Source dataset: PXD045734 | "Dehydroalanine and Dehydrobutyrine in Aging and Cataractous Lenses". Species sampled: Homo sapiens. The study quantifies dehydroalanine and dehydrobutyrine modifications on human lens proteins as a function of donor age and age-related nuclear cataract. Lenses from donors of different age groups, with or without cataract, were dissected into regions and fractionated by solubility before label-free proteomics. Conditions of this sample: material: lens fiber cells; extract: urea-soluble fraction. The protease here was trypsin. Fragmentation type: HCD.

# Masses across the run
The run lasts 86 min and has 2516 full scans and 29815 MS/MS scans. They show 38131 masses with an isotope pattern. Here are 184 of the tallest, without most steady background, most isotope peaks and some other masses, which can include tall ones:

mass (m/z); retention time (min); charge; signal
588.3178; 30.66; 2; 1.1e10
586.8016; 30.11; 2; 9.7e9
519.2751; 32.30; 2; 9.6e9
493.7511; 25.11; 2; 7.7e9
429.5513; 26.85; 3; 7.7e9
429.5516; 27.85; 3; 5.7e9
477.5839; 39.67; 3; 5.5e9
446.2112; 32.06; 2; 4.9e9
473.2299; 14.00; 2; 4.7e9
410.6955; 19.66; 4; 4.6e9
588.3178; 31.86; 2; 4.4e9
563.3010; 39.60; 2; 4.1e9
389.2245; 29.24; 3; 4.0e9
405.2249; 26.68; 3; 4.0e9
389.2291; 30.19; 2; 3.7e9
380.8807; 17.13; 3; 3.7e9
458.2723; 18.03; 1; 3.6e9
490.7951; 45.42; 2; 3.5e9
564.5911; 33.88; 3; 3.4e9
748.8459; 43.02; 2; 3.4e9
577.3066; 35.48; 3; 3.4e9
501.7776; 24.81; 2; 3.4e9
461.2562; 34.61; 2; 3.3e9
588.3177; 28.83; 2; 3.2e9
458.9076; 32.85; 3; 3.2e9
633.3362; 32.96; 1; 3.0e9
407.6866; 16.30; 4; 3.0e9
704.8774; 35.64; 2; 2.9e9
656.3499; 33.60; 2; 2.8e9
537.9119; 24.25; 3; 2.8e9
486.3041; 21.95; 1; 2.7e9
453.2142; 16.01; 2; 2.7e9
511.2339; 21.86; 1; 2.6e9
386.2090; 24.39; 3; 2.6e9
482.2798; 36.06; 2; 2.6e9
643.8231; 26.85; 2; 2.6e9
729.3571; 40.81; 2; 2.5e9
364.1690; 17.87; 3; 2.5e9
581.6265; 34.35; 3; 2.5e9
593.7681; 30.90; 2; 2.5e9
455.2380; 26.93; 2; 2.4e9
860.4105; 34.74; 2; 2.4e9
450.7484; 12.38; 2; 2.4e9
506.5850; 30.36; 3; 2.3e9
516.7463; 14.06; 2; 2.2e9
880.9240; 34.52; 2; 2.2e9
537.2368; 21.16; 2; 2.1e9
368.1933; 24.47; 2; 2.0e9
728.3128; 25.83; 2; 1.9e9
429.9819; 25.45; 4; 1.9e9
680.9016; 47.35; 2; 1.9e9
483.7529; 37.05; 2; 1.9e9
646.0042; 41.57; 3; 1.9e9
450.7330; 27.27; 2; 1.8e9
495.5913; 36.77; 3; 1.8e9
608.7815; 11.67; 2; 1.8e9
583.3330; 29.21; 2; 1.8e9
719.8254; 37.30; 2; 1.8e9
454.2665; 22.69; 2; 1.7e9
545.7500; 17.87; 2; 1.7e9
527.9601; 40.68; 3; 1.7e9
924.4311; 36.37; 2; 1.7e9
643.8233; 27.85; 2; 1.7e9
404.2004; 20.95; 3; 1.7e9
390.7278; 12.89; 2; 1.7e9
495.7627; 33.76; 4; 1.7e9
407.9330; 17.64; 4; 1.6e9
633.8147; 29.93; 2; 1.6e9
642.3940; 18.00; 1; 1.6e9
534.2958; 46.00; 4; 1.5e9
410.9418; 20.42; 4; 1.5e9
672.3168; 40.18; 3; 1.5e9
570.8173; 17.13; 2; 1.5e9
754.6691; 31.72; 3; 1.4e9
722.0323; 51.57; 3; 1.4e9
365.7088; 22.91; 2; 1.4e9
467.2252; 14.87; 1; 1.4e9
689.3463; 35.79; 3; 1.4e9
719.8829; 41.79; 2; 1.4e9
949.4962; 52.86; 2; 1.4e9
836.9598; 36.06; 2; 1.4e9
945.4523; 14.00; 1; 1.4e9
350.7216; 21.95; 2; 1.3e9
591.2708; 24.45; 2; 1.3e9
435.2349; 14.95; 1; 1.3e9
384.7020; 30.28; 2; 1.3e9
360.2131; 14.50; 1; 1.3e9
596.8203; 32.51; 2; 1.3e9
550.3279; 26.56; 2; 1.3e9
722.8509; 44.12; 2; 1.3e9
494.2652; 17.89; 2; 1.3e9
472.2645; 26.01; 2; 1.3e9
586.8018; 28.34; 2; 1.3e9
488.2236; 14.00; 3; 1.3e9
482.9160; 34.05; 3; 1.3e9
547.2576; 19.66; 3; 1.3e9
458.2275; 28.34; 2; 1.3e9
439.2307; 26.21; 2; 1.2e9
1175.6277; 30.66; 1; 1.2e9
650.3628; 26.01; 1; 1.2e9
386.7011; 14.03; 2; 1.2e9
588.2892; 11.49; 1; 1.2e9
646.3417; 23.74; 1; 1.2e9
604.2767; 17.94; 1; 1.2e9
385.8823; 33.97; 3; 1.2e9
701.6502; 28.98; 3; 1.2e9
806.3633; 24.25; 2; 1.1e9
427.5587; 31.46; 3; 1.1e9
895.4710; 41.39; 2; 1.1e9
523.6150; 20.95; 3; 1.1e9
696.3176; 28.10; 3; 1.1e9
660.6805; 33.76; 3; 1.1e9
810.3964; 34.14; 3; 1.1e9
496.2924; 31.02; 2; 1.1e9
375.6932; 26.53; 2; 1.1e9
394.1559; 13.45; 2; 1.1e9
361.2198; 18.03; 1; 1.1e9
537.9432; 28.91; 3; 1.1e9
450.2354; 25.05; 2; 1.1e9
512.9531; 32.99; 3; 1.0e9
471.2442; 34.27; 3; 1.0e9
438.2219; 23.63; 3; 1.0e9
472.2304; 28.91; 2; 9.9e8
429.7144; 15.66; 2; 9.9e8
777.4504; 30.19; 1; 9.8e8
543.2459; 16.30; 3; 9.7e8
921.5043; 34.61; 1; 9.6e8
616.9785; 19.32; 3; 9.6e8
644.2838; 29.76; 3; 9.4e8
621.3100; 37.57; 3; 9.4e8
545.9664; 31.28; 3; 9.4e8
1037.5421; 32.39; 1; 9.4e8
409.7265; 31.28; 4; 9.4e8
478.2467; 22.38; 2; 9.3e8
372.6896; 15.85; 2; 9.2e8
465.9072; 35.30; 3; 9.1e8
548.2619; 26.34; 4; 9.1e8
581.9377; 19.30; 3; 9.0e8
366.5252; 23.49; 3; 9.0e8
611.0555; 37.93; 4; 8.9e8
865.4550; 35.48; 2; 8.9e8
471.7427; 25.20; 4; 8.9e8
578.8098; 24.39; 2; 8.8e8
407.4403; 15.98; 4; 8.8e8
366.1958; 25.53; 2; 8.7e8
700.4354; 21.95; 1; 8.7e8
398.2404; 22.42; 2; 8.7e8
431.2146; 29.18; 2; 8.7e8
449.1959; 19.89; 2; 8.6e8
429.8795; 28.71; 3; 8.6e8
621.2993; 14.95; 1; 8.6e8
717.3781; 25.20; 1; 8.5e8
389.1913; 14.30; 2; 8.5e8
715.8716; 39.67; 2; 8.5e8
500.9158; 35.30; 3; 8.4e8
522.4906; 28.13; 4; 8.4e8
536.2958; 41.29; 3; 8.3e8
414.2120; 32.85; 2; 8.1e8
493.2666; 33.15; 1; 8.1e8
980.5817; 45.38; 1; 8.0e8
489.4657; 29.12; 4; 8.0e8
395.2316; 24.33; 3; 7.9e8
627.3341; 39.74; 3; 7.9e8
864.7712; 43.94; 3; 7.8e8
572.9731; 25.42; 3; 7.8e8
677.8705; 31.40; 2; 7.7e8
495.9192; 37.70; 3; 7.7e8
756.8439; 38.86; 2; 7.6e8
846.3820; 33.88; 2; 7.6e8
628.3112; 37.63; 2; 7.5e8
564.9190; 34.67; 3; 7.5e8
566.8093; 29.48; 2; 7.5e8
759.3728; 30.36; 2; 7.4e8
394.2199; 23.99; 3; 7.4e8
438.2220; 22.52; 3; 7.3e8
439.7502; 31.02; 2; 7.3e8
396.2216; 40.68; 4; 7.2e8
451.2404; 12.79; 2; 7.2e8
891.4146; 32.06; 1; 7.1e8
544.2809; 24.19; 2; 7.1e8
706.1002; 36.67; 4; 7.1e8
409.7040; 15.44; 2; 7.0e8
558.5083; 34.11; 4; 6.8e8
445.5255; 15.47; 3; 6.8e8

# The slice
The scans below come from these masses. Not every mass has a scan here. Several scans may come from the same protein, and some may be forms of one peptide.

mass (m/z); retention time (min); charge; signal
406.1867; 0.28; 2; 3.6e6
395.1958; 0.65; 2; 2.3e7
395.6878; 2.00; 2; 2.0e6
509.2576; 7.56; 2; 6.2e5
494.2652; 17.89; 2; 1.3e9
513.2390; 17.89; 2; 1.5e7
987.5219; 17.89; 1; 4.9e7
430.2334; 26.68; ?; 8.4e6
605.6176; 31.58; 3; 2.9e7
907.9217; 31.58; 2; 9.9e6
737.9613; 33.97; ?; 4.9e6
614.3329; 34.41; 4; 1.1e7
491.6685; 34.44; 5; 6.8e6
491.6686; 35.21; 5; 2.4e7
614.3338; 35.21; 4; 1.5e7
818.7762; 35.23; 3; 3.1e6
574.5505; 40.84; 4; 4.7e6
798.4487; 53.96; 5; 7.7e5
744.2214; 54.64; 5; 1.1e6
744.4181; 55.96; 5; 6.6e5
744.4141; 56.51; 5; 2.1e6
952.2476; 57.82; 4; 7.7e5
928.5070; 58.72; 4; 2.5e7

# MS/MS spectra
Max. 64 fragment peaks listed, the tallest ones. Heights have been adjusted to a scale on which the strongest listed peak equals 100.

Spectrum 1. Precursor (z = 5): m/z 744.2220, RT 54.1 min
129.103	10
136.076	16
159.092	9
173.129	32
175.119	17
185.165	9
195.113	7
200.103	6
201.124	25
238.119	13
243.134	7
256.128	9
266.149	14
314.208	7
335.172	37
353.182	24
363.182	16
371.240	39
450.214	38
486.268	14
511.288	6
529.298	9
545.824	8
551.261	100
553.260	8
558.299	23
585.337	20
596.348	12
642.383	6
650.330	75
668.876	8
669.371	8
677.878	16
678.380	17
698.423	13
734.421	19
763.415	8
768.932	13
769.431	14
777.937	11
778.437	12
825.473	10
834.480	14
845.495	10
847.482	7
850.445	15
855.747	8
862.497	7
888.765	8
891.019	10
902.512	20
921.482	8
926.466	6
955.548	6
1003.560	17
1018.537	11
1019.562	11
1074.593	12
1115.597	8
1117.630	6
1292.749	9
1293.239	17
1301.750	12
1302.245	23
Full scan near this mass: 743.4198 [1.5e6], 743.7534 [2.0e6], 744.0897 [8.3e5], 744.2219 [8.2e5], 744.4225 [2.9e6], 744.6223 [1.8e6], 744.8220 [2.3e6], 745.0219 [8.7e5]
Best hit: HKKNLLEVQTYISILQQIIHTTPPASIVTSGMR (fairly high)
Protein: Filensin (BFSP1, Q12934)
Peak labels:
mz,ion
136.076,imm(Y)
173.129,internal IS-CO
175.119,y1
195.113,internal PP
201.124,internal IS
238.119,internal PAS-H2O
243.134,internal LE
256.128,internal PAS
266.149,internal PPA
314.208,internal ISI
353.182,internal PPAS
363.182,y3
371.240,internal KKN
450.214,y4
545.824,b9²⁺
551.261,y5
558.299,y11²⁺
596.348,b10²⁺
650.330,y6
668.876,b11-H2O²⁺
669.371,b11-NH3²⁺
677.878,b11²⁺
678.380,b11²⁺ iso1
734.421,b12²⁺
763.415,y7
768.932,b13-H2O²⁺
769.431,b13-NH3²⁺
777.937,b13²⁺
778.437,b13²⁺ iso1
825.473,b14-H2O²⁺
834.480,b14²⁺
845.495,b7-H2O
850.445,y8
891.019,b15²⁺
921.482,y9
1018.537,y10
1115.597,y11
1292.749,b22-H2O²⁺
1293.239,b22-NH3²⁺
1301.750,b22²⁺
1302.245,b22²⁺ iso1

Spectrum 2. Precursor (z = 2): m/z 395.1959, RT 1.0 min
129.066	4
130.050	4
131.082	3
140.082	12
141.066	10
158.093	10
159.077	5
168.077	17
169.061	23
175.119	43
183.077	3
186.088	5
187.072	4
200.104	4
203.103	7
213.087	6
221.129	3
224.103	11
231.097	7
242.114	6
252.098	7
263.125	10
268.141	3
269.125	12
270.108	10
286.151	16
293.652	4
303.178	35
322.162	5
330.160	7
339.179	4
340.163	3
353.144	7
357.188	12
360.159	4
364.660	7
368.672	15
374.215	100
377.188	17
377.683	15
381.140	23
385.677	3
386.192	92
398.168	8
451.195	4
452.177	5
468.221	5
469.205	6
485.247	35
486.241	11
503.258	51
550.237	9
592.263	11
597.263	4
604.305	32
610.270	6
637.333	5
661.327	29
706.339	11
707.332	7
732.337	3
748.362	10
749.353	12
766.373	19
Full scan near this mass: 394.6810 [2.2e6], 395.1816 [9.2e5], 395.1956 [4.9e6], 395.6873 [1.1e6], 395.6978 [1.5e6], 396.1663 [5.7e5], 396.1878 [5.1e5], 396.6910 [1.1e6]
Best hit: QGTEAQR (high)
Protein: Filensin (BFSP1, Q12934)
Peak labels:
mz,ion
131.082,internal GT-CO
141.066,internal GT-H2O
158.093,a2
159.077,internal GT
168.077,b2-H2O
169.061,b2-NH3
175.119,y1
186.088,b2
200.104,internal AQ
203.103,internal TE-CO
213.087,internal TE-H2O
231.097,internal TE
269.125,b3-H2O
270.108,b3-NH3
286.151,y2-NH3
293.652,y5-H2O²⁺
303.178,y2
322.162,y6-H2O²⁺
357.188,y3-NH3
374.215,y3
386.192,precursor-H2O²⁺
398.168,b4-H2O
469.205,b5-H2O
485.247,y4-H2O
503.258,y4
597.263,b6-H2O
604.305,y5
661.327,y6

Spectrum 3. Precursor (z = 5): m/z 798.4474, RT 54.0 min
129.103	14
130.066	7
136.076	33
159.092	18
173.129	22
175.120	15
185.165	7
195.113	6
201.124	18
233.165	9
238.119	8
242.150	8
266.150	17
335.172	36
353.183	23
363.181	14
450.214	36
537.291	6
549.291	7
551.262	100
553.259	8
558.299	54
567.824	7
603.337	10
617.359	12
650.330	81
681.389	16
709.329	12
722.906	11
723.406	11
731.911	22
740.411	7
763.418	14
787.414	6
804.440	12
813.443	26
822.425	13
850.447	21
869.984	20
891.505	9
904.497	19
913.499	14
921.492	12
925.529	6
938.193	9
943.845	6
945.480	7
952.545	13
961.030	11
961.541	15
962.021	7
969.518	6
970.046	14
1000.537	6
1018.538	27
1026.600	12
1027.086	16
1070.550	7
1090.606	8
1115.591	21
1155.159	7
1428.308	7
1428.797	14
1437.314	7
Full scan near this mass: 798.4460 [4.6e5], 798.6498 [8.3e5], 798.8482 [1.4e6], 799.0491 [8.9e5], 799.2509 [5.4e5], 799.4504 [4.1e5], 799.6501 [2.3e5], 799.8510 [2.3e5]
Compared with scan 1, this peptide measures about 271.13 Da heavier. Shared peaks include scan 1's y5, y6, y7, y8, y9, y10, y11 and y11²⁺. Shifted by that mass, divided by the ion's charge: scan 1's b9²⁺ to 681.389 (b11²⁺ here), b10²⁺ to 731.911 (b12²⁺ here), b11²⁺ to 813.443 (b13²⁺ here), b12²⁺ to 869.984 (b14²⁺ here), b13²⁺ to 913.499 (b15²⁺ here).
Best hit: DRHKKNLLEVQTYISILQQIIHTTPPASIVTSGMR (fairly high)
Protein: Filensin (BFSP1, Q12934)
Peak labels:
mz,ion
136.076,imm(Y)
173.129,internal IS-CO
175.120,y1
195.113,internal PP
201.124,internal IS
242.150,internal LQ
266.150,internal PPA
353.183,internal PPAS
363.181,y3
450.214,y4
537.291,b4
549.291,y11-H2O²⁺
551.262,y5
558.299,y11²⁺
567.824,b9²⁺
617.359,b10²⁺
650.330,y6
681.389,b11²⁺
722.906,b12-H2O²⁺
723.406,b12-NH3²⁺
731.911,b12²⁺
763.418,y7
804.440,b13-H2O²⁺
813.443,b13²⁺
850.447,y8
869.984,b14²⁺
904.497,b15-H2O²⁺
913.499,b15²⁺
921.492,y9
961.030,b16-H2O²⁺
970.046,b16²⁺
1018.538,y10
1090.606,b18²⁺
1115.591,y11
1428.308,b24-H2O²⁺
1428.797,b24-NH3²⁺
1437.314,b24²⁺

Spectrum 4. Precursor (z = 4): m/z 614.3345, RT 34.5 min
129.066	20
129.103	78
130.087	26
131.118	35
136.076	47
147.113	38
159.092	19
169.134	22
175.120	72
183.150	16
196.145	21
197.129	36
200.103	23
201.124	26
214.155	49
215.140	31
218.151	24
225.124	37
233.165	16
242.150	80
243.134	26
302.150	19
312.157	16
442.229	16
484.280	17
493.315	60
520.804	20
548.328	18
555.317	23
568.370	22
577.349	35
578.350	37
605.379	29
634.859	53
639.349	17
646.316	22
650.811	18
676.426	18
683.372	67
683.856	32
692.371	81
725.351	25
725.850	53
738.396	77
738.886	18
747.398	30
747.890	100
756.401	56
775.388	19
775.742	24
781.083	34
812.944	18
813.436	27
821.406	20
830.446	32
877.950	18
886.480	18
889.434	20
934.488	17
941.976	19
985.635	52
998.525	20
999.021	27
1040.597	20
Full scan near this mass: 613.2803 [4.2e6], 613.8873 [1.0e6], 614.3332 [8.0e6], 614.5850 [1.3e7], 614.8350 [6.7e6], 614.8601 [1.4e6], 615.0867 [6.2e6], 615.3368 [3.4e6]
Best hit: LQLEAQFLQDDISAAKDRHKK (high)
Protein: Filensin (BFSP1, Q12934)
Peak labels:
mz,ion
129.103,y1-H2O
130.087,y1-NH3
147.113,y1
200.103,internal AQ
201.124,internal IS
214.155,a2
215.140,internal LE-CO
225.124,b2-NH3
242.150,b2
243.134,internal LE
442.229,internal QLEA
484.280,b4
520.804,y9²⁺
555.317,b5
568.370,y4
577.349,y10²⁺
634.859,y11²⁺
683.372,b6
683.856,y12-NH3²⁺
692.371,y12²⁺
738.396,y19³⁺
747.398,y13-H2O²⁺
747.890,y13-NH3²⁺
756.401,y13²⁺
781.083,y20³⁺
812.944,y14²⁺
830.446,b7
877.950,b16-NH3²⁺
1040.597,y9

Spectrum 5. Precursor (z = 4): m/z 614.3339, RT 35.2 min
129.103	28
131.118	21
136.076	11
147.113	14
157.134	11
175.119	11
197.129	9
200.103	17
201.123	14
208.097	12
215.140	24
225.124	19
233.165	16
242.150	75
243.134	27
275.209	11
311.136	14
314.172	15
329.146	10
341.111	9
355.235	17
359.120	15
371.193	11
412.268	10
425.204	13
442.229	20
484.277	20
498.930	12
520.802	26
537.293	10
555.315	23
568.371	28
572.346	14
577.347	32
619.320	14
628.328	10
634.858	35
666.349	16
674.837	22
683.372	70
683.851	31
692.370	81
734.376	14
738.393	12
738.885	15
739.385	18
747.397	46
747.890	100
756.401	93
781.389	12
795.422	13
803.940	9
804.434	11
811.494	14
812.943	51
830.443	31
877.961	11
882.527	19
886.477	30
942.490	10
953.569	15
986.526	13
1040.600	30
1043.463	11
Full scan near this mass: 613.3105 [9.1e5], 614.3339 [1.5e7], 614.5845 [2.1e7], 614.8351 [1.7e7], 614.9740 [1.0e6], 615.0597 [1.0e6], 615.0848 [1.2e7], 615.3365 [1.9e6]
Same precursor as scan 4. Shared peaks include that scan's y9, y9²⁺, y10²⁺, y11²⁺, y12²⁺, y13²⁺, y14²⁺ and y19³⁺.
Best hit: LQLEAQFLQDDISAAKDRHKK (high)
Protein: Filensin (BFSP1, Q12934)
Peak labels:
mz,ion
129.103,y1-H2O
147.113,y1
200.103,internal AQ
201.123,internal IS
215.140,internal LE-CO
225.124,b2-NH3
242.150,b2
243.134,internal LE
275.209,y2
311.136,internal EAQ-H2O
314.172,internal LEA
329.146,internal EAQ
355.235,b3
359.120,internal QDD
371.193,internal QLE
412.268,y3
442.229,internal QLEA
484.277,b4
520.802,y9²⁺
537.293,internal KDRH
555.315,b5
568.371,y4
577.347,y10²⁺
634.858,y11²⁺
666.349,b6-NH3
683.372,b6
692.370,y12²⁺
738.393,y19³⁺
747.397,y13-H2O²⁺
747.890,y13-NH3²⁺
756.401,y13²⁺
803.940,y14-H2O²⁺
804.434,y14-NH3²⁺
811.494,y6
812.943,y14²⁺
830.443,b7
877.961,b16-NH3²⁺
882.527,y7
953.569,y8
1040.600,y9

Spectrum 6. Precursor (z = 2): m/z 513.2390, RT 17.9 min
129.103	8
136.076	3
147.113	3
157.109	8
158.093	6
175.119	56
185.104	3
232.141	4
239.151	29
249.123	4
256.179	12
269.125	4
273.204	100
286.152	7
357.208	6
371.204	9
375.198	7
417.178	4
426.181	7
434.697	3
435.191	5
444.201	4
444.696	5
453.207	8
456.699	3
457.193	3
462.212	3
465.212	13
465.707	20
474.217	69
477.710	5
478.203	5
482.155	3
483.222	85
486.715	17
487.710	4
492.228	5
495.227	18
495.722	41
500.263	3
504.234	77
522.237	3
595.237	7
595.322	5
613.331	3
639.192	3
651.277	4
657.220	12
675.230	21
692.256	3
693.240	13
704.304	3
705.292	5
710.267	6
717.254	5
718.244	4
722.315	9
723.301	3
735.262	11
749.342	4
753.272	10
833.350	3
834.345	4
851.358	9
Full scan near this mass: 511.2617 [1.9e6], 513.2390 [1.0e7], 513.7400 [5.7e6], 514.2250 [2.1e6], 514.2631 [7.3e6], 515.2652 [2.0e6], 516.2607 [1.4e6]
Best hit: VRDLEAER with a calcium ion in place of two protons (+37.947 Da) (unlocalised) (medium) or VRLDEAER + a calcium ion in place of two protons (+37.947 Da) (site open) (very low)
The peaks leave doubt about the order of one residue pair.
Protein: Filensin (BFSP1, Q12934), if the peptide is right
Peak labels (top candidate):
mz,ion
157.109,y1-H2O
158.093,y1-NH3
175.119,y1
239.151,b2-NH3
256.179,b2
286.152,y2-H2O
375.198,y3
417.178,b7-H2O²⁺
426.181,b7²⁺
504.234,y4
522.237,b4
651.277,b5
704.304,b6-H2O
705.292,b6-NH3
722.315,b6
753.272,y6-NH3
833.350,b7-H2O
834.345,b7-NH3
851.358,b7

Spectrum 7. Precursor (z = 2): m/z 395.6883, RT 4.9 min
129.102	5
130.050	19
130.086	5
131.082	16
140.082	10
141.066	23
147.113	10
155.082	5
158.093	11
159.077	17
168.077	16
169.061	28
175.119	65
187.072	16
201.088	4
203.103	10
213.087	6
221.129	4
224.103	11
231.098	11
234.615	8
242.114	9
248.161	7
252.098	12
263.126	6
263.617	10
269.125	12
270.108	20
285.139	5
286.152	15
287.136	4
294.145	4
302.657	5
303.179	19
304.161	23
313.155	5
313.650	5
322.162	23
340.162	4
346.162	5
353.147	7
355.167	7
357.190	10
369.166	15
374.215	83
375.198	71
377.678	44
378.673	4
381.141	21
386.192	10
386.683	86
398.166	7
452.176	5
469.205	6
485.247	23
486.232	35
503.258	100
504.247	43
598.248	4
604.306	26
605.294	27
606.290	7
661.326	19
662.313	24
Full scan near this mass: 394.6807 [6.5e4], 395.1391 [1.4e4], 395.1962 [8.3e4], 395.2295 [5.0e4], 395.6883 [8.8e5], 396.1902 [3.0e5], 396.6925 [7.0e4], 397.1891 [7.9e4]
Relative to scan 2, the neutral mass is about 0.98 Da heavier. Recurring here: that scan's y1, y2, y3, y4, y5 and y6. Moved by the same mass: scan 2's b2 to 187.072.
Best hit: Q[Deamidated]GTEAQR (fairly high) or QGTEAQ[Deamidated]R (very low) or QGTEAQR at M+1 (very low)
Protein: Filensin (BFSP1, Q12934)
Peak labels (top candidate):
mz,ion
158.093,y1-NH3
159.077,a2
169.061,b2-H2O
175.119,y1
187.072,b2
201.088,internal EA
203.103,internal TE-CO
213.087,internal TE-H2O
231.098,internal TE
270.108,b3-H2O
286.152,y2-NH3
294.145,y5-NH3²⁺
302.657,y5²⁺
303.179,y2
322.162,y6-H2O²⁺
357.190,y3-NH3
374.215,y3
386.683,precursor-H2O²⁺
485.247,y4-H2O
486.232,y4-NH3
503.258,y4
598.248,b6-H2O
604.306,y5
661.326,y6

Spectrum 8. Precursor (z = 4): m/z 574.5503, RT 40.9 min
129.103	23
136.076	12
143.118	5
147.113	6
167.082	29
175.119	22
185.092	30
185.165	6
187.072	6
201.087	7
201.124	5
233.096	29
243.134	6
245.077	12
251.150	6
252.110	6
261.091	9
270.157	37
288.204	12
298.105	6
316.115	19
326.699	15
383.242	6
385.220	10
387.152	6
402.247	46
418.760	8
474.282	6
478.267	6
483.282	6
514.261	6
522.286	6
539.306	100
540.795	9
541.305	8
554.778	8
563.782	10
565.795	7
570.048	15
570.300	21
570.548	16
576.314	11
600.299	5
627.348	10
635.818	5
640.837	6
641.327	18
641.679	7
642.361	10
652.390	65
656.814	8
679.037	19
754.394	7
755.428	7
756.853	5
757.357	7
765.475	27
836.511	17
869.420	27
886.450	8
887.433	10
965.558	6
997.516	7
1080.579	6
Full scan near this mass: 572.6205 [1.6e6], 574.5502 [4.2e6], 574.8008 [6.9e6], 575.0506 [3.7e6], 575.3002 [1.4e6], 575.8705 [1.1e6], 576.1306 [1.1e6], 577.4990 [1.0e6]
Best hit: EMLERLN[Deamidated]KEADEALLHNLR (fairly high)
Protein: Filensin (BFSP1, Q12934)
Peak labels:
mz,ion
175.119,y1
187.072,internal AD
201.087,internal EA
233.096,a2
243.134,internal LE
245.077,internal DE
251.150,internal LH
252.110,internal HN
261.091,b2
270.157,y4²⁺
288.204,y2
298.105,internal EAD-H2O
316.115,internal EAD
326.699,y5²⁺
383.242,y6²⁺
385.220,y3-NH3
387.152,internal ADEA
402.247,y3
418.760,y7²⁺
483.282,y8²⁺
514.261,internal ERLN[Deamidated]
539.306,y4
540.795,y9²⁺
563.782,b9-H2O²⁺
570.048,precursor-H2O⁴⁺
570.300,precursor-NH3⁴⁺
570.548,precursor-NH3⁴⁺ iso1
576.314,y10²⁺
640.837,y11²⁺
652.390,y5
656.814,b11-H2O²⁺
679.037,y17³⁺
754.394,b6-H2O
756.853,b13-H2O²⁺
757.357,b13-H2O²⁺ iso1
765.475,y6
836.511,y7
869.420,b7-H2O
887.433,b7
965.558,y8
997.516,b8-H2O
1080.579,y9

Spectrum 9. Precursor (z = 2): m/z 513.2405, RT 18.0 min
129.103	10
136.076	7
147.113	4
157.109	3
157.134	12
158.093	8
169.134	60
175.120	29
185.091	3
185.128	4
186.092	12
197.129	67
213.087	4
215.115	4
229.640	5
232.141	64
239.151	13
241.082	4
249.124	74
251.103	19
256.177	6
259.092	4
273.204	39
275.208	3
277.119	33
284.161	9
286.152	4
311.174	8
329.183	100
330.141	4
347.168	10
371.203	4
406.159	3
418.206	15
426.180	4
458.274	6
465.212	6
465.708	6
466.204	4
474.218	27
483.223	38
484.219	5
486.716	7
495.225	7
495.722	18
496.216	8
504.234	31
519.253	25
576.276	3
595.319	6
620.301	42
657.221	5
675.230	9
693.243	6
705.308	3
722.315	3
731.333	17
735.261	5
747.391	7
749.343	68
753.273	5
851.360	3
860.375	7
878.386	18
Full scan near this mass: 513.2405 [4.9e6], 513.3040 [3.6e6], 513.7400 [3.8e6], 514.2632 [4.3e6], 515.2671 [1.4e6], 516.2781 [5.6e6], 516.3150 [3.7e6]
Best hit: VRDLEAER, carrying a calcium ion in place of two protons (+37.947 Da) at an undetermined site (low)
Protein: Filensin (BFSP1, Q12934), if the peptide is right
Peak labels:
mz,ion
157.109,y1-H2O
158.093,y1-NH3
175.120,y1
239.151,b2-NH3
256.177,b2
286.152,y2-H2O
426.180,b7²⁺
722.315,b6
753.273,y6-NH3
851.360,b7

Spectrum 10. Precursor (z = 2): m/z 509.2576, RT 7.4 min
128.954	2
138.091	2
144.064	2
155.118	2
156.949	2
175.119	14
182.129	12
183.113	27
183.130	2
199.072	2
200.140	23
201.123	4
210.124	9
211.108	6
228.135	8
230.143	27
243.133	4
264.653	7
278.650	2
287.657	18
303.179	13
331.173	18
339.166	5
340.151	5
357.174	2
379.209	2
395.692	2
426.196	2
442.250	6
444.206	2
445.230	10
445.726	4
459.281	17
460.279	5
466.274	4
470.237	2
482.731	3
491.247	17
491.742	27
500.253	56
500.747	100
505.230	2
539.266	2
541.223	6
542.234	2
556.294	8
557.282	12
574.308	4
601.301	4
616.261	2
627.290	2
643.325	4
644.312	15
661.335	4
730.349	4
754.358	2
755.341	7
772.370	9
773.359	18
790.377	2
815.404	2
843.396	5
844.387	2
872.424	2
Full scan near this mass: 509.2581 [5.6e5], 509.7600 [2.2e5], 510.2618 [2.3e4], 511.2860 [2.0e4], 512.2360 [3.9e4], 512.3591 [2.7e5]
Best hit: QVESN[Deamidated]RQR (high)
Protein: Filensin (BFSP1, Q12934)
Peak labels:
mz,ion
175.119,y1
200.140,a2
210.124,b2-H2O
211.108,b2-NH3
228.135,b2
287.657,y4²⁺
303.179,y2
331.173,y5²⁺
339.166,b3-H2O
340.151,b3-NH3
357.174,b3
395.692,y6²⁺
426.196,b4-H2O
442.250,y3-NH3
444.206,b4
445.230,y7²⁺
459.281,y3
500.253,precursor-H2O²⁺
500.747,precursor-NH3²⁺
541.223,b5-H2O
556.294,y4-H2O
557.282,y4-NH3
574.308,y4
643.325,y5-H2O
644.312,y5-NH3
661.335,y5
772.370,y6-H2O
773.359,y6-NH3
790.377,y6
815.404,a7
843.396,b7
872.424,y7-NH3

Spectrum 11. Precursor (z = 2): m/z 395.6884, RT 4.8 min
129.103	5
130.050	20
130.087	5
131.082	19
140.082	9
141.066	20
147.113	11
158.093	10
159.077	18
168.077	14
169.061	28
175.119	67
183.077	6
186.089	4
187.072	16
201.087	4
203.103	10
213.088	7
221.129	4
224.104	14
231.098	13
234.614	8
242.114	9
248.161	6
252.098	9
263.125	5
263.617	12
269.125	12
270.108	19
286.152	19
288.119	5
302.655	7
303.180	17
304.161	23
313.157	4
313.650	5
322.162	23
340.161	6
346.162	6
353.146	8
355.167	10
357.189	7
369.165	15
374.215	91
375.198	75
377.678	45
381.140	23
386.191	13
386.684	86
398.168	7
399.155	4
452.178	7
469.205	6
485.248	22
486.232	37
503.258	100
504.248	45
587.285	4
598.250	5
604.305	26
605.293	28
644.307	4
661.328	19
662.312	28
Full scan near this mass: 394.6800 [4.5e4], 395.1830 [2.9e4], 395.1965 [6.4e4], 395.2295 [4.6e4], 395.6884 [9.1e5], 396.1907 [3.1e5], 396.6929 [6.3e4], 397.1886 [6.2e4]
Same precursor as scan 7 and at about the same time. Shared peaks include that scan's b2, y1, y2, y3, y4, y5, y5²⁺ and y6.
Best hit: Q[Deamidated]GTEAQR (low) or QGTEAQ[Deamidated]R (very low)
The site of the modification is ambiguous.
Protein: Filensin (BFSP1, Q12934)
Peak labels (top candidate):
mz,ion
158.093,y1-NH3
159.077,a2
169.061,b2-H2O
175.119,y1
183.077,internal EA-H2O
187.072,b2
201.087,internal EA
203.103,internal TE-CO
213.088,internal TE-H2O
231.098,internal TE
270.108,b3-H2O
286.152,y2-NH3
288.119,b3
302.655,y5²⁺
303.180,y2
322.162,y6-H2O²⁺
357.189,y3-NH3
374.215,y3
386.684,precursor-H2O²⁺
399.155,b4-H2O
485.248,y4-H2O
486.232,y4-NH3
503.258,y4
587.285,y5-NH3
598.250,b6-H2O
604.305,y5
644.307,y6-NH3
661.328,y6

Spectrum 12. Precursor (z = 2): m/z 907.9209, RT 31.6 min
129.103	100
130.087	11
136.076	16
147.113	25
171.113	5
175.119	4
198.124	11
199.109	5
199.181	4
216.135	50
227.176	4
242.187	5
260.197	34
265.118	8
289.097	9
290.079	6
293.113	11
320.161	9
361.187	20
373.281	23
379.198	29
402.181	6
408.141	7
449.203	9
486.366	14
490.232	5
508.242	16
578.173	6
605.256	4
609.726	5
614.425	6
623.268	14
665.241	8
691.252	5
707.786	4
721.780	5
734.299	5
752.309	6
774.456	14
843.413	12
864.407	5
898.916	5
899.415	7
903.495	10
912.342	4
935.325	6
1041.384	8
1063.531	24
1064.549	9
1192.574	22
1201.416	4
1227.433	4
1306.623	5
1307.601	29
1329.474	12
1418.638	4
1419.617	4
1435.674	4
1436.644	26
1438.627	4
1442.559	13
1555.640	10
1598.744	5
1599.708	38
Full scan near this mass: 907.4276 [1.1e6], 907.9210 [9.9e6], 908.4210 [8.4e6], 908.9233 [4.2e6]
Best hit: SKYEN[Deamidated]EC[Carbamidomethyl]EC[Carbamidomethyl]QLLLK (high)
Protein: Filensin (BFSP1, Q12934)
Peak labels:
mz,ion
129.103,y1-H2O
130.087,y1-NH3
136.076,imm(Y)
147.113,y1
198.124,b2-H2O
199.109,b2-NH3
199.181,internal LL-CO
216.135,b2
227.176,internal LL
242.187,y2-H2O
260.197,y2
265.118,internal YE-CO
289.097,internal C[Carbamidomethyl]Q
290.079,internal EC[Carbamidomethyl]
293.113,internal YE
361.187,b3-H2O
373.281,y3
379.198,b3
402.181,internal C[Carbamidomethyl]QL
408.141,internal YEN[Deamidated]
486.366,y4
490.232,b4-H2O
508.242,b4
578.173,internal C[Carbamidomethyl]EC[Carbamidomethyl]Q
605.256,b5-H2O
614.425,y5
623.268,b5
665.241,b10²⁺
721.780,b11²⁺
734.299,b6-H2O
752.309,b6
774.456,y6
864.407,y13²⁺
898.916,precursor-H2O²⁺
899.415,precursor-NH3²⁺
903.495,y7
912.342,b7
1041.384,b8
1063.531,y8
1192.574,y9
1201.416,b9
1307.601,y10
1329.474,b10
1418.638,y11-H2O
1419.617,y11-NH3
1436.644,y11
1442.559,b11
1555.640,b12
1599.708,y12

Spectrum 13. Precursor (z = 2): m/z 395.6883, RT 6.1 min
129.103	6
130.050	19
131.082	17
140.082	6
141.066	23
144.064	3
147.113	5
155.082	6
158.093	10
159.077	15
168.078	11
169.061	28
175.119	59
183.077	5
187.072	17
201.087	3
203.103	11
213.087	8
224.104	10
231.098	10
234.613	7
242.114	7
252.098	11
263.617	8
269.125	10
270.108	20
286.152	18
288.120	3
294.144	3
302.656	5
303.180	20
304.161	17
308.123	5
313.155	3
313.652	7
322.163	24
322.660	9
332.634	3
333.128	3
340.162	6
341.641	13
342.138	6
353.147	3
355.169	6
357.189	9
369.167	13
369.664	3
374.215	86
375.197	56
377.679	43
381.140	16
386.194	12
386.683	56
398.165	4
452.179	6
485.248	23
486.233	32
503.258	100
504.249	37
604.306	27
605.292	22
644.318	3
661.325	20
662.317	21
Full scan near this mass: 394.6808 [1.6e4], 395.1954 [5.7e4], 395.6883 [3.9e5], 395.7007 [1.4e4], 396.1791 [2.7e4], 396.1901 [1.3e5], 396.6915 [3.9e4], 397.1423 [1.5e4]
The same precursor as scan 7. Shared peaks include scan 7's b2, y1, y2, y3, y4, y5, y5²⁺ and y6.
Best hit: Q[Deamidated]GTEAQR (high)
Protein: Filensin (BFSP1, Q12934)
Peak labels:
mz,ion
158.093,y1-NH3
159.077,a2
169.061,b2-H2O
175.119,y1
183.077,internal EA-H2O
187.072,b2
201.087,internal EA
203.103,internal TE-CO
213.087,internal TE-H2O
231.098,internal TE
270.108,b3-H2O
286.152,y2-NH3
288.120,b3
294.144,y5-NH3²⁺
302.656,y5²⁺
303.180,y2
322.163,y6-H2O²⁺
357.189,y3-NH3
374.215,y3
386.683,precursor-H2O²⁺
485.248,y4-H2O
486.233,y4-NH3
503.258,y4
604.306,y5
661.325,y6

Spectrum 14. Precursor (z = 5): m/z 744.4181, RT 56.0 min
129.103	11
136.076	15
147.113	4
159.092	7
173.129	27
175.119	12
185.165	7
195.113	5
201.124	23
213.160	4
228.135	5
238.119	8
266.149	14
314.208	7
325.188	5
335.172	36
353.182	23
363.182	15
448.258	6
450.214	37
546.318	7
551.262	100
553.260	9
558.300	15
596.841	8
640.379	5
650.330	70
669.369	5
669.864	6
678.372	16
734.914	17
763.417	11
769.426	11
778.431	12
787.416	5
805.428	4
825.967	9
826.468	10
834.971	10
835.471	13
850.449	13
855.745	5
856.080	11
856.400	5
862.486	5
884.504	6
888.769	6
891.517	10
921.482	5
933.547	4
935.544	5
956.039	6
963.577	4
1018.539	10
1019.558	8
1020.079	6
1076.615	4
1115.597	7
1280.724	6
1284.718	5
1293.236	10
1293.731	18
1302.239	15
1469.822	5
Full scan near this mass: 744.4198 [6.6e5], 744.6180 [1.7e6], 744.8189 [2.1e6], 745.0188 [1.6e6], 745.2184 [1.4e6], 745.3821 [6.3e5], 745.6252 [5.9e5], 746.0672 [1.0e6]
Against scan 1, this peptide measures about 0.98 Da heavier. Recurring here: that scan's y5, y6, y7, y8, y9, y10, y11 and y11²⁺. Moved by the same mass, divided by the ion's charge: scan 1's b9²⁺ to 546.318, b10²⁺ to 596.841, b11²⁺ to 678.372, b12²⁺ to 734.914, b13²⁺ to 778.431.
Best hit: HKKN[Deamidated]LLEVQTYISILQQIIHTTPPASIVTSGMR (medium) or HKKNLLEVQ[Deamidated]TYISILQQIIHTTPPASIVTSGMR (very low)
The site of the modification is ambiguous.
Protein: Filensin (BFSP1, Q12934), if the peptide is right
Peak labels (top candidate):
mz,ion
136.076,imm(Y)
173.129,internal IS-CO
175.119,y1
185.165,internal IV-CO
195.113,internal PP
201.124,internal IS
213.160,internal IV
228.135,internal VQ
266.149,internal PPA
314.208,internal ISI
353.182,internal PPAS
363.182,y3
450.214,y4
546.318,b9²⁺
551.262,y5
558.300,y11²⁺
596.841,b10²⁺
650.330,y6
669.369,b11-H2O²⁺
669.864,b11-NH3²⁺
678.372,b11²⁺
734.914,b12²⁺
763.417,y7
769.426,b13-H2O²⁺
778.431,b13²⁺
825.967,b14-H2O²⁺
826.468,b14-NH3²⁺
834.971,b14²⁺
835.471,b14²⁺ iso1
850.449,y8
891.517,b15²⁺
921.482,y9
963.577,b8
1018.539,y10
1115.597,y11
1293.236,b22-H2O²⁺
1293.731,b22-NH3²⁺
1302.239,b22²⁺
1469.822,b26-NH3²⁺

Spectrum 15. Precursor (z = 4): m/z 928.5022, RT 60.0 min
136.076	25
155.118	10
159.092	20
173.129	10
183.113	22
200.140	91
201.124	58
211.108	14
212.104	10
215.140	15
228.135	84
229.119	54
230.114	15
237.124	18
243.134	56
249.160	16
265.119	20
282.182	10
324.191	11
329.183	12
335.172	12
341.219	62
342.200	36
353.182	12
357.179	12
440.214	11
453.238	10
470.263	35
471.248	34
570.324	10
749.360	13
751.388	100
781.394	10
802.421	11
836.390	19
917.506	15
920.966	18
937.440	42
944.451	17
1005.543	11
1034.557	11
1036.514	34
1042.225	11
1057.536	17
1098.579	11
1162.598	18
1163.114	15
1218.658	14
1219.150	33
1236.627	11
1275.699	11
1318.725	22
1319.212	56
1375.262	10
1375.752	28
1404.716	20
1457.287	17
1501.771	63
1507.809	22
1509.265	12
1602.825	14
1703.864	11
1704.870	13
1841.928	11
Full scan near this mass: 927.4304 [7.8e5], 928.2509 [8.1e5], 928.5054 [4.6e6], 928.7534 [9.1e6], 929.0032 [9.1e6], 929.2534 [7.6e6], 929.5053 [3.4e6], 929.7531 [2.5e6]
Best hit: NLLEVQTYISILQQ[Deamidated]IIHTTPPASIVTSGMREEK (medium) or NLLEVQTYISILQ[Deamidated]QIIHTTPPASIVTSGMREEK (very low)
The site of the modification is ambiguous.
Protein: Filensin (BFSP1, Q12934)
Peak labels (top candidate):
mz,ion
136.076,imm(Y)
173.129,internal IS-CO
183.113,internal IS-H2O
200.140,a2
201.124,internal IS
211.108,b2-NH3
212.104,internal QT-H2O
215.140,internal LE-CO
228.135,b2
229.119,internal EV
230.114,internal QT
237.124,internal TY-CO
243.134,internal LE
265.119,internal TY
324.191,b3-NH3
329.183,internal VQT
341.219,b3
353.182,internal PPAS
357.179,internal EVQ
453.238,b4-NH3
470.263,b4
749.360,y6
751.388,y14²⁺
781.394,b7-NH3
836.390,y7
917.506,y25³⁺
920.966,y17²⁺
937.440,y8
1005.543,y27³⁺
1036.514,y9
1057.536,b9-NH3
1098.579,y20²⁺
1162.598,y21²⁺
1219.150,y22²⁺
1236.627,y11
1275.699,y23²⁺
1319.212,y24²⁺
1375.752,y25²⁺
1404.716,y13
1457.287,y26²⁺
1501.771,y14
1507.809,y27²⁺
1602.825,y15
1703.864,y16
1704.870,y16 iso1

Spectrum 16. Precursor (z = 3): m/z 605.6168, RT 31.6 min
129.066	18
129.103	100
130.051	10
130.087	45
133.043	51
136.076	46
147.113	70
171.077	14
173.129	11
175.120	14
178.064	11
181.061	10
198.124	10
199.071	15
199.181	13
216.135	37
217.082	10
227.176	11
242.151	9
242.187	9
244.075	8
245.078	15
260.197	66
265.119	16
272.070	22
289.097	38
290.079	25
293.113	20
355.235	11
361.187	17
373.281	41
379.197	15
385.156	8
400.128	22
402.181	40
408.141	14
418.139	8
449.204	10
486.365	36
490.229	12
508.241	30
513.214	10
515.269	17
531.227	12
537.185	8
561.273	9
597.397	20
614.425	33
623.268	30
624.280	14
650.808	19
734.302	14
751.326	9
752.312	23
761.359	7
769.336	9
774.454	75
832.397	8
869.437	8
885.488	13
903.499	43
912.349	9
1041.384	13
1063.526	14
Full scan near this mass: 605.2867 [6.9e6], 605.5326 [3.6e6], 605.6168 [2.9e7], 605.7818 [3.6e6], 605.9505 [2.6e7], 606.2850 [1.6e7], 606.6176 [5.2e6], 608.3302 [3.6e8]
The same neutral mass as scan 12, at another charge and at about the same time. Shared peaks include scan 12's y1, y2, y3, y4, y5, y6, y7 and y8.
Best hit: SKYEN[Deamidated]EC[Carbamidomethyl]EC[Carbamidomethyl]QLLLK (high)
Protein: Filensin (BFSP1, Q12934)
Peak labels:
mz,ion
129.103,y1-H2O
130.087,y1-NH3
133.043,imm(C(cam))
136.076,imm(Y)
147.113,y1
198.124,b2-H2O
199.181,internal LL-CO
216.135,b2
217.082,internal EN[Deamidated]-CO
227.176,internal LL
242.151,internal QL
242.187,y2-H2O
245.078,internal EN[Deamidated]
260.197,y2
265.119,internal YE-CO
272.070,internal EC[Carbamidomethyl]-H2O
289.097,internal C[Carbamidomethyl]Q
290.079,internal EC[Carbamidomethyl]
293.113,internal YE
355.235,internal QLL
361.187,b3-H2O
373.281,y3
379.197,b3
400.128,internal EC[Carbamidomethyl]Q-H2O
402.181,internal C[Carbamidomethyl]QL
408.141,internal YEN[Deamidated]
418.139,internal EC[Carbamidomethyl]Q
486.365,y4
490.229,b4-H2O
508.241,b4
515.269,internal C[Carbamidomethyl]QLL
531.227,internal EC[Carbamidomethyl]QL
537.185,internal YEN[Deamidated]E
597.397,y5-NH3
614.425,y5
623.268,b5
734.302,b6-H2O
752.312,b6
774.454,y6
885.488,y7-H2O
903.499,y7
912.349,b7
1041.384,b8
1063.526,y8

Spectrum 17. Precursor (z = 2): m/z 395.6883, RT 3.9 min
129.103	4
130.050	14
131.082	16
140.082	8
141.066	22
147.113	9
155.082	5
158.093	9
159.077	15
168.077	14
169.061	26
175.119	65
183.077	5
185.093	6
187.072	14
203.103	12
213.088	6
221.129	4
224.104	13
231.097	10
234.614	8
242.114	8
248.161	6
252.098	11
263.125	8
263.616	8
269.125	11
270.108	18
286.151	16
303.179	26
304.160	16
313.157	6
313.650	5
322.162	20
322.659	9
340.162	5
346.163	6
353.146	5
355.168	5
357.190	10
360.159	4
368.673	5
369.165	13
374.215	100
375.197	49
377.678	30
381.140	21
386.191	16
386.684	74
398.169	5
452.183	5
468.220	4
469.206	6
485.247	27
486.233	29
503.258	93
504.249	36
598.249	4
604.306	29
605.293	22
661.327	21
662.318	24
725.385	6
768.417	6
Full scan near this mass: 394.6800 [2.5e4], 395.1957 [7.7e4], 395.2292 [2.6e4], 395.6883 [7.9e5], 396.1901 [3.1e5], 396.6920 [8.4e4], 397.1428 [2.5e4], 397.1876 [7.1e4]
The same precursor as scan 7. Shared peaks include that scan's b2, y1, y2, y3, y4, y5 and y6.
Best hit: Q[Deamidated]GTEAQR (medium) or QGTEAQ[Deamidated]R (very low)
The site of the modification is ambiguous.
Protein: Filensin (BFSP1, Q12934)
Peak labels (top candidate):
mz,ion
158.093,y1-NH3
159.077,a2
169.061,b2-H2O
175.119,y1
187.072,b2
203.103,internal TE-CO
213.088,internal TE-H2O
231.097,internal TE
270.108,b3-H2O
286.151,y2-NH3
303.179,y2
322.162,y6-H2O²⁺
357.190,y3-NH3
374.215,y3
386.684,precursor-H2O²⁺
485.247,y4-H2O
486.233,y4-NH3
503.258,y4
598.249,b6-H2O
604.306,y5
661.327,y6

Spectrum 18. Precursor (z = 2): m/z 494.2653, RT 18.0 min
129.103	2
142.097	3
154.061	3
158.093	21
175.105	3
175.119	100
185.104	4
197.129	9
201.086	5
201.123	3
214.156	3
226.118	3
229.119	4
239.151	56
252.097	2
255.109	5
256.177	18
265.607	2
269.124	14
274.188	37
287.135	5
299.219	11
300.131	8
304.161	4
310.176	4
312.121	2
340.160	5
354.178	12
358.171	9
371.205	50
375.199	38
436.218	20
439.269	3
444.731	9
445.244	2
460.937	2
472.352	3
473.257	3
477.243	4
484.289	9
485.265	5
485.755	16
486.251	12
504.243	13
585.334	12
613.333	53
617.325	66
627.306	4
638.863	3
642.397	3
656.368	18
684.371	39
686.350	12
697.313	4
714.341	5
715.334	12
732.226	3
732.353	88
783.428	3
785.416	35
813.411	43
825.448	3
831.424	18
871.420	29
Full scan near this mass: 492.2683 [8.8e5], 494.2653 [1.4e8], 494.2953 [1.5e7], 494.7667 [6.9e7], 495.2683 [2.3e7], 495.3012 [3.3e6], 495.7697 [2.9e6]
Best hit: VRDLEAER (high)
Protein: Filensin (BFSP1, Q12934)
Peak labels:
mz,ion
158.093,y1-NH3
175.119,y1
201.086,internal EA
201.123,internal DL-CO
229.119,internal DL
239.151,b2-NH3
256.177,b2
287.135,y2-NH3
304.161,y2
354.178,b3-NH3
358.171,y3-NH3
371.205,b3
375.199,y3
436.218,y7-NH3²⁺
444.731,y7²⁺
484.289,b4
485.265,precursor-H2O²⁺
485.755,precursor-NH3²⁺
504.243,y4
585.334,a5
613.333,b5
617.325,y5
684.371,b6
714.341,y6-H2O
715.334,y6-NH3
732.353,y6
785.416,a7
813.411,b7
871.420,y7-NH3

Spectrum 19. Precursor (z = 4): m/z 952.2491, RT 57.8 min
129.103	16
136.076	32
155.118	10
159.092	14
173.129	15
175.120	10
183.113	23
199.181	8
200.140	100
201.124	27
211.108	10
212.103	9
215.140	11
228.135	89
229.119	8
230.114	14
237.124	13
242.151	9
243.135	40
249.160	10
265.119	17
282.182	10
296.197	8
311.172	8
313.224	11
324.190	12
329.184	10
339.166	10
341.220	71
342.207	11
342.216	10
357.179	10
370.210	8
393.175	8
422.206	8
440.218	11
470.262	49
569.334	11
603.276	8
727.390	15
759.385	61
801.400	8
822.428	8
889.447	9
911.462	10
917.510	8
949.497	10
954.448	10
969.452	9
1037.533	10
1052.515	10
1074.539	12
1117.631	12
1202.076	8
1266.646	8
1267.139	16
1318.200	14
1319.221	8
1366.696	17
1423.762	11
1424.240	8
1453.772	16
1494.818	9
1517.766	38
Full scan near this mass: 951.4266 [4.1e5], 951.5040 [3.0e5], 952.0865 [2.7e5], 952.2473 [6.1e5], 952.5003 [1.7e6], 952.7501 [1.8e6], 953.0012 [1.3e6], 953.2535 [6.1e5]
Best hit: NLLEVQTYISILQQIIHTT[Phospho]PPASIVTSGM[Oxidation]REEK (low) or NLLEVQTYIS[Phospho]ILQQIIHTTPPASIVTSGM[Oxidation]REEK (very low) or NLLEVQTYISILQQIIHT[Phospho]TPPASIVTSGM[Oxidation]REEK (very low)
The site of the modification is ambiguous.
Protein: Filensin (BFSP1, Q12934), if the peptide is right
Peak labels (top candidate):
mz,ion
129.103,y1-H2O
136.076,imm(Y)
173.129,internal IS-CO
183.113,internal IS-H2O
200.140,a2
201.124,internal IS
211.108,b2-NH3
212.103,internal QT-H2O
215.140,internal LE-CO
228.135,b2
229.119,internal EV
230.114,internal QT
237.124,internal TY-CO
242.151,internal LQ
243.135,internal LE
265.119,internal TY
311.172,internal VQT-H2O
313.224,a3
324.190,b3-NH3
329.184,internal VQT
339.166,internal EVQ-H2O
341.220,b3
357.179,internal EVQ
370.210,internal LQQ
393.175,internal QTY
470.262,b4
569.334,b5
727.390,y14-CH4SO²⁺
759.385,y14²⁺
911.462,y24³⁺
1052.515,y9
1266.646,y22²⁺
1267.139,y22²⁺ iso1
1366.696,y24²⁺
1453.772,y14-CH4SO
1517.766,y14

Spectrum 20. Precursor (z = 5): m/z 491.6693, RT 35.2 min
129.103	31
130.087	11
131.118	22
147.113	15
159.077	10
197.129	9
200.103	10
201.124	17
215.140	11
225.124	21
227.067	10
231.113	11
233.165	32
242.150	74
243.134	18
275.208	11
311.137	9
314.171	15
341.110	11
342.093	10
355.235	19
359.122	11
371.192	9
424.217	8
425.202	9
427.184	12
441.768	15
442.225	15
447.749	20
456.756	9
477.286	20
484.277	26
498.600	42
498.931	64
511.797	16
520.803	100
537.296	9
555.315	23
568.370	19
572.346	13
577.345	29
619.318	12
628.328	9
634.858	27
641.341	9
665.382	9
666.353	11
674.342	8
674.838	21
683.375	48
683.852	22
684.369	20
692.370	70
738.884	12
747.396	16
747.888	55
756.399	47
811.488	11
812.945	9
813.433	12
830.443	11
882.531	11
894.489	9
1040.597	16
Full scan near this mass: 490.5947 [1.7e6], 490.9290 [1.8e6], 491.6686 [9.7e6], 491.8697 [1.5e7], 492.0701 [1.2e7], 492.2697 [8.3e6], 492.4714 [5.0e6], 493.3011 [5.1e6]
Same neutral mass as scan 4, in a different charge state. Recurring here: scan 4's y4, y9, y9²⁺, y10²⁺, y11²⁺, y12²⁺, y13²⁺ and y14²⁺.
Best hit: LQLEAQFLQDDISAAKDRHKK (high)
Protein: Filensin (BFSP1, Q12934)
Peak labels:
mz,ion
129.103,y1-H2O
130.087,y1-NH3
147.113,y1
159.077,internal SA
200.103,internal AQ
201.124,internal IS
215.140,internal LE-CO
225.124,b2-NH3
242.150,b2
243.134,internal LE
275.208,y2
314.171,internal LEA
355.235,b3
359.122,internal QDD
371.192,internal QLE
441.768,y7²⁺
477.286,y8²⁺
484.277,b4
511.797,y9-H2O²⁺
520.803,y9²⁺
555.315,b5
568.370,y4
577.345,y10²⁺
634.858,y11²⁺
665.382,y5-H2O
666.353,b6-NH3
683.375,b6
683.852,y12-NH3²⁺
692.370,y12²⁺
747.396,y13-H2O²⁺
747.888,y13-NH3²⁺
756.399,y13²⁺
811.488,y6
812.945,y14²⁺
830.443,b7
882.531,y7
1040.597,y9

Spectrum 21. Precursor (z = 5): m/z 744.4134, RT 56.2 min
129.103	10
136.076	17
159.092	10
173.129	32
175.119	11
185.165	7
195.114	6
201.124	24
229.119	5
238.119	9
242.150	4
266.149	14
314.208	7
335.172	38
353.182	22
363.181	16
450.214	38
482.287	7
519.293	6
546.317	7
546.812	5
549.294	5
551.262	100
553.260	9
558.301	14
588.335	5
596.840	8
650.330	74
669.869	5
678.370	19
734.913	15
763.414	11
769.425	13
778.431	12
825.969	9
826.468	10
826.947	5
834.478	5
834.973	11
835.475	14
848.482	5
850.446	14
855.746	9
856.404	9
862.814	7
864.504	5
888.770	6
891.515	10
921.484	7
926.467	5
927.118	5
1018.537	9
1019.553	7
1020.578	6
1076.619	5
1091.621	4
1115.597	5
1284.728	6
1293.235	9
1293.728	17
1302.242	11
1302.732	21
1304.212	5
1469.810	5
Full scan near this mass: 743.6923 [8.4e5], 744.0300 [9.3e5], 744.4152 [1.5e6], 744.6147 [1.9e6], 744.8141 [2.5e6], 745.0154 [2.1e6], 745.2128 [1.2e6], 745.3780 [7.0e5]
Against scan 1, this peptide measures about 0.96 Da heavier. Recurring here: scan 1's y5, y6, y7, y8, y9, y10, y11 and y11²⁺. Moved by the same mass, divided by the ion's charge: scan 1's b10²⁺ to 596.840, b11²⁺ to 678.370, b12²⁺ to 734.913, b13²⁺ to 778.431, b14²⁺ to 834.973.
Best hit: HKKN[Deamidated]LLEVQTYISILQQIIHTTPPASIVTSGMR (fairly high)
Protein: Filensin (BFSP1, Q12934)
Peak labels:
mz,ion
136.076,imm(Y)
173.129,internal IS-CO
175.119,y1
195.114,internal PP
201.124,internal IS
229.119,internal N[Deamidated]L
242.150,internal LQ
266.149,internal PPA
314.208,internal ISI
353.182,internal PPAS
363.181,y3
450.214,y4
482.287,b8²⁺
519.293,b13³⁺
546.317,b9²⁺
549.294,y11-H2O²⁺
551.262,y5
558.301,y11²⁺
596.840,b10²⁺
650.330,y6
678.370,b11²⁺
734.913,b12²⁺
763.414,y7
769.425,b13-H2O²⁺
778.431,b13²⁺
825.969,b14-H2O²⁺
826.468,b14-NH3²⁺
834.973,b14²⁺
835.475,b14²⁺ iso1
850.446,y8
864.504,b7
891.515,b15²⁺
921.484,y9
1018.537,y10
1091.621,b9
1115.597,y11
1293.235,b22-H2O²⁺
1293.728,b22-NH3²⁺
1302.242,b22²⁺
1302.732,b22²⁺ iso1
1469.810,b26-NH3²⁺

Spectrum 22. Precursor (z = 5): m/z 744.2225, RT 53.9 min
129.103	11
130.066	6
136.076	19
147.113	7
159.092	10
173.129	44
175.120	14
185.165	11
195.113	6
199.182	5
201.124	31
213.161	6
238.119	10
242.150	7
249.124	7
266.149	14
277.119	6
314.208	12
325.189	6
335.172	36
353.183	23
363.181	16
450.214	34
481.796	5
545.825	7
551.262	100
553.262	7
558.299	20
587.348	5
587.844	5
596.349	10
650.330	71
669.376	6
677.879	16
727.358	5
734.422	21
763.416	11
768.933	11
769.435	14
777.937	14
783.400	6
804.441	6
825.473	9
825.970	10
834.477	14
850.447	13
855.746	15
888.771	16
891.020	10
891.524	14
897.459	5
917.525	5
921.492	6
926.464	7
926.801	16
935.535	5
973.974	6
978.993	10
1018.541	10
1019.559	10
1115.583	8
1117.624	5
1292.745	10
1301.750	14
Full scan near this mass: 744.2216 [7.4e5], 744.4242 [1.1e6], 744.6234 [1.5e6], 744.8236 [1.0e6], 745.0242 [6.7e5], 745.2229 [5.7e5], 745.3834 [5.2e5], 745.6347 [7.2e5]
Same precursor as scan 1 and at about the same time. Shared peaks include that scan's y5, y6, y7, y8, y9, y10, y11 and y11²⁺.
Best hit: HKKNLLEVQTYISILQQIIHTTPPASIVTSGMR (fairly high)
Protein: Filensin (BFSP1, Q12934)
Peak labels:
mz,ion
136.076,imm(Y)
173.129,internal IS-CO
175.120,y1
185.165,internal IV-CO
195.113,internal PP
201.124,internal IS
213.161,internal IV
242.150,internal LQ
266.149,internal PPA
314.208,internal ISI
353.183,internal PPAS
363.181,y3
450.214,y4
481.796,b8²⁺
545.825,b9²⁺
551.262,y5
558.299,y11²⁺
587.348,b10-H2O²⁺
587.844,b10-H2O²⁺ iso1
596.349,b10²⁺
650.330,y6
677.879,b11²⁺
734.422,b12²⁺
763.416,y7
768.933,b13-H2O²⁺
769.435,b13-H2O²⁺ iso1
777.937,b13²⁺
825.473,b14-H2O²⁺
825.970,b14-NH3²⁺
834.477,b14²⁺
850.447,y8
891.020,b15²⁺
891.524,b15²⁺ iso1
921.492,y9
1018.541,y10
1115.583,y11
1292.745,b22-H2O²⁺
1301.750,b22²⁺

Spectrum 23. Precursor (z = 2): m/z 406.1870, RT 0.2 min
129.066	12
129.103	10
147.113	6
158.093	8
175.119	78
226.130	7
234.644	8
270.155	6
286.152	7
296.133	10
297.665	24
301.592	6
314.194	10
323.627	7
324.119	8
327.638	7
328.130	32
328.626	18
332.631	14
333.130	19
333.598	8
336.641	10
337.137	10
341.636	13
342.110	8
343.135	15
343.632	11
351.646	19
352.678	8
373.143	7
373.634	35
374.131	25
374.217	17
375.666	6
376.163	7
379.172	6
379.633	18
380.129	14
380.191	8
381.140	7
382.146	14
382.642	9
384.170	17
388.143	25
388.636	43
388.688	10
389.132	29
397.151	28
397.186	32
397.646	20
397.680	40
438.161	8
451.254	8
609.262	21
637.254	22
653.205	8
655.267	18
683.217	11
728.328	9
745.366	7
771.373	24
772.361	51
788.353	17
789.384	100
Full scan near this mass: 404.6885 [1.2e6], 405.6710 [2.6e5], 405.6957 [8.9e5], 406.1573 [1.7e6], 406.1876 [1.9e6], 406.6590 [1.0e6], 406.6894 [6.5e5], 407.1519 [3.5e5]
Best hit: none found

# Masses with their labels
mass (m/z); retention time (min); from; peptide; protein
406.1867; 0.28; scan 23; unlabelled; -
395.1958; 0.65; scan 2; QGTEAQR; BFSP1
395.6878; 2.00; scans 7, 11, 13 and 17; Q[Deamidated]GTEAQR; BFSP1
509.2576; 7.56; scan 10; QVESN[Deamidated]RQR; BFSP1
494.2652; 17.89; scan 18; VRDLEAER; BFSP1
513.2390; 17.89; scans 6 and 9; VRDLEAER plus a calcium ion in place of two protons (+37.947 Da), site not determined (uncertain); BFSP1, if the peptide is right
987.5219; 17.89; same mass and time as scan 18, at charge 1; VRDLEAER; BFSP1
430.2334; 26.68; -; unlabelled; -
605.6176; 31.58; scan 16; SKYEN[Deamidated]EC[Carbamidomethyl]EC[Carbamidomethyl]QLLLK; BFSP1
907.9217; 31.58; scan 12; SKYEN[Deamidated]EC[Carbamidomethyl]EC[Carbamidomethyl]QLLLK; BFSP1
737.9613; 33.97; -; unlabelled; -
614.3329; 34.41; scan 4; LQLEAQFLQDDISAAKDRHKK; BFSP1
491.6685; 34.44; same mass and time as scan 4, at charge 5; LQLEAQFLQDDISAAKDRHKK; BFSP1
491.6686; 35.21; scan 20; LQLEAQFLQDDISAAKDRHKK; BFSP1
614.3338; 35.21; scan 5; LQLEAQFLQDDISAAKDRHKK; BFSP1
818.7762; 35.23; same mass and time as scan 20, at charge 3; LQLEAQFLQDDISAAKDRHKK; BFSP1
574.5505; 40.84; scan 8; EMLERLN[Deamidated]KEADEALLHNLR; BFSP1
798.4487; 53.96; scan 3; DRHKKNLLEVQTYISILQQIIHTTPPASIVTSGMR; BFSP1
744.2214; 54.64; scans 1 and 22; HKKNLLEVQTYISILQQIIHTTPPASIVTSGMR; BFSP1
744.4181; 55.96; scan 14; HKKN[Deamidated]LLEVQTYISILQQIIHTTPPASIVTSGMR (uncertain); BFSP1, if the peptide is right
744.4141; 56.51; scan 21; HKKN[Deamidated]LLEVQTYISILQQIIHTTPPASIVTSGMR; BFSP1
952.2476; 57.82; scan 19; NLLEVQTYISILQQIIHTT[Phospho]PPASIVTSGM[Oxidation]REEK (only a guess); BFSP1, if the peptide is right
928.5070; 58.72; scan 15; NLLEVQTYISILQQ[Deamidated]IIHTTPPASIVTSGMREEK (site uncertain); BFSP1

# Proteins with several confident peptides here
- Scans 1, 2, 3, 4, 5, 7, 8, 10, 11, 12, 13, 15, 16, 17, 18, 20, 21 and 22: 9 peptides of Filensin (BFSP1, Q12934). These scans cover residues 91-106, 112-118 and 125-211 of its 665 residues. Scans 6, 9, 14 and 19 may belong here too.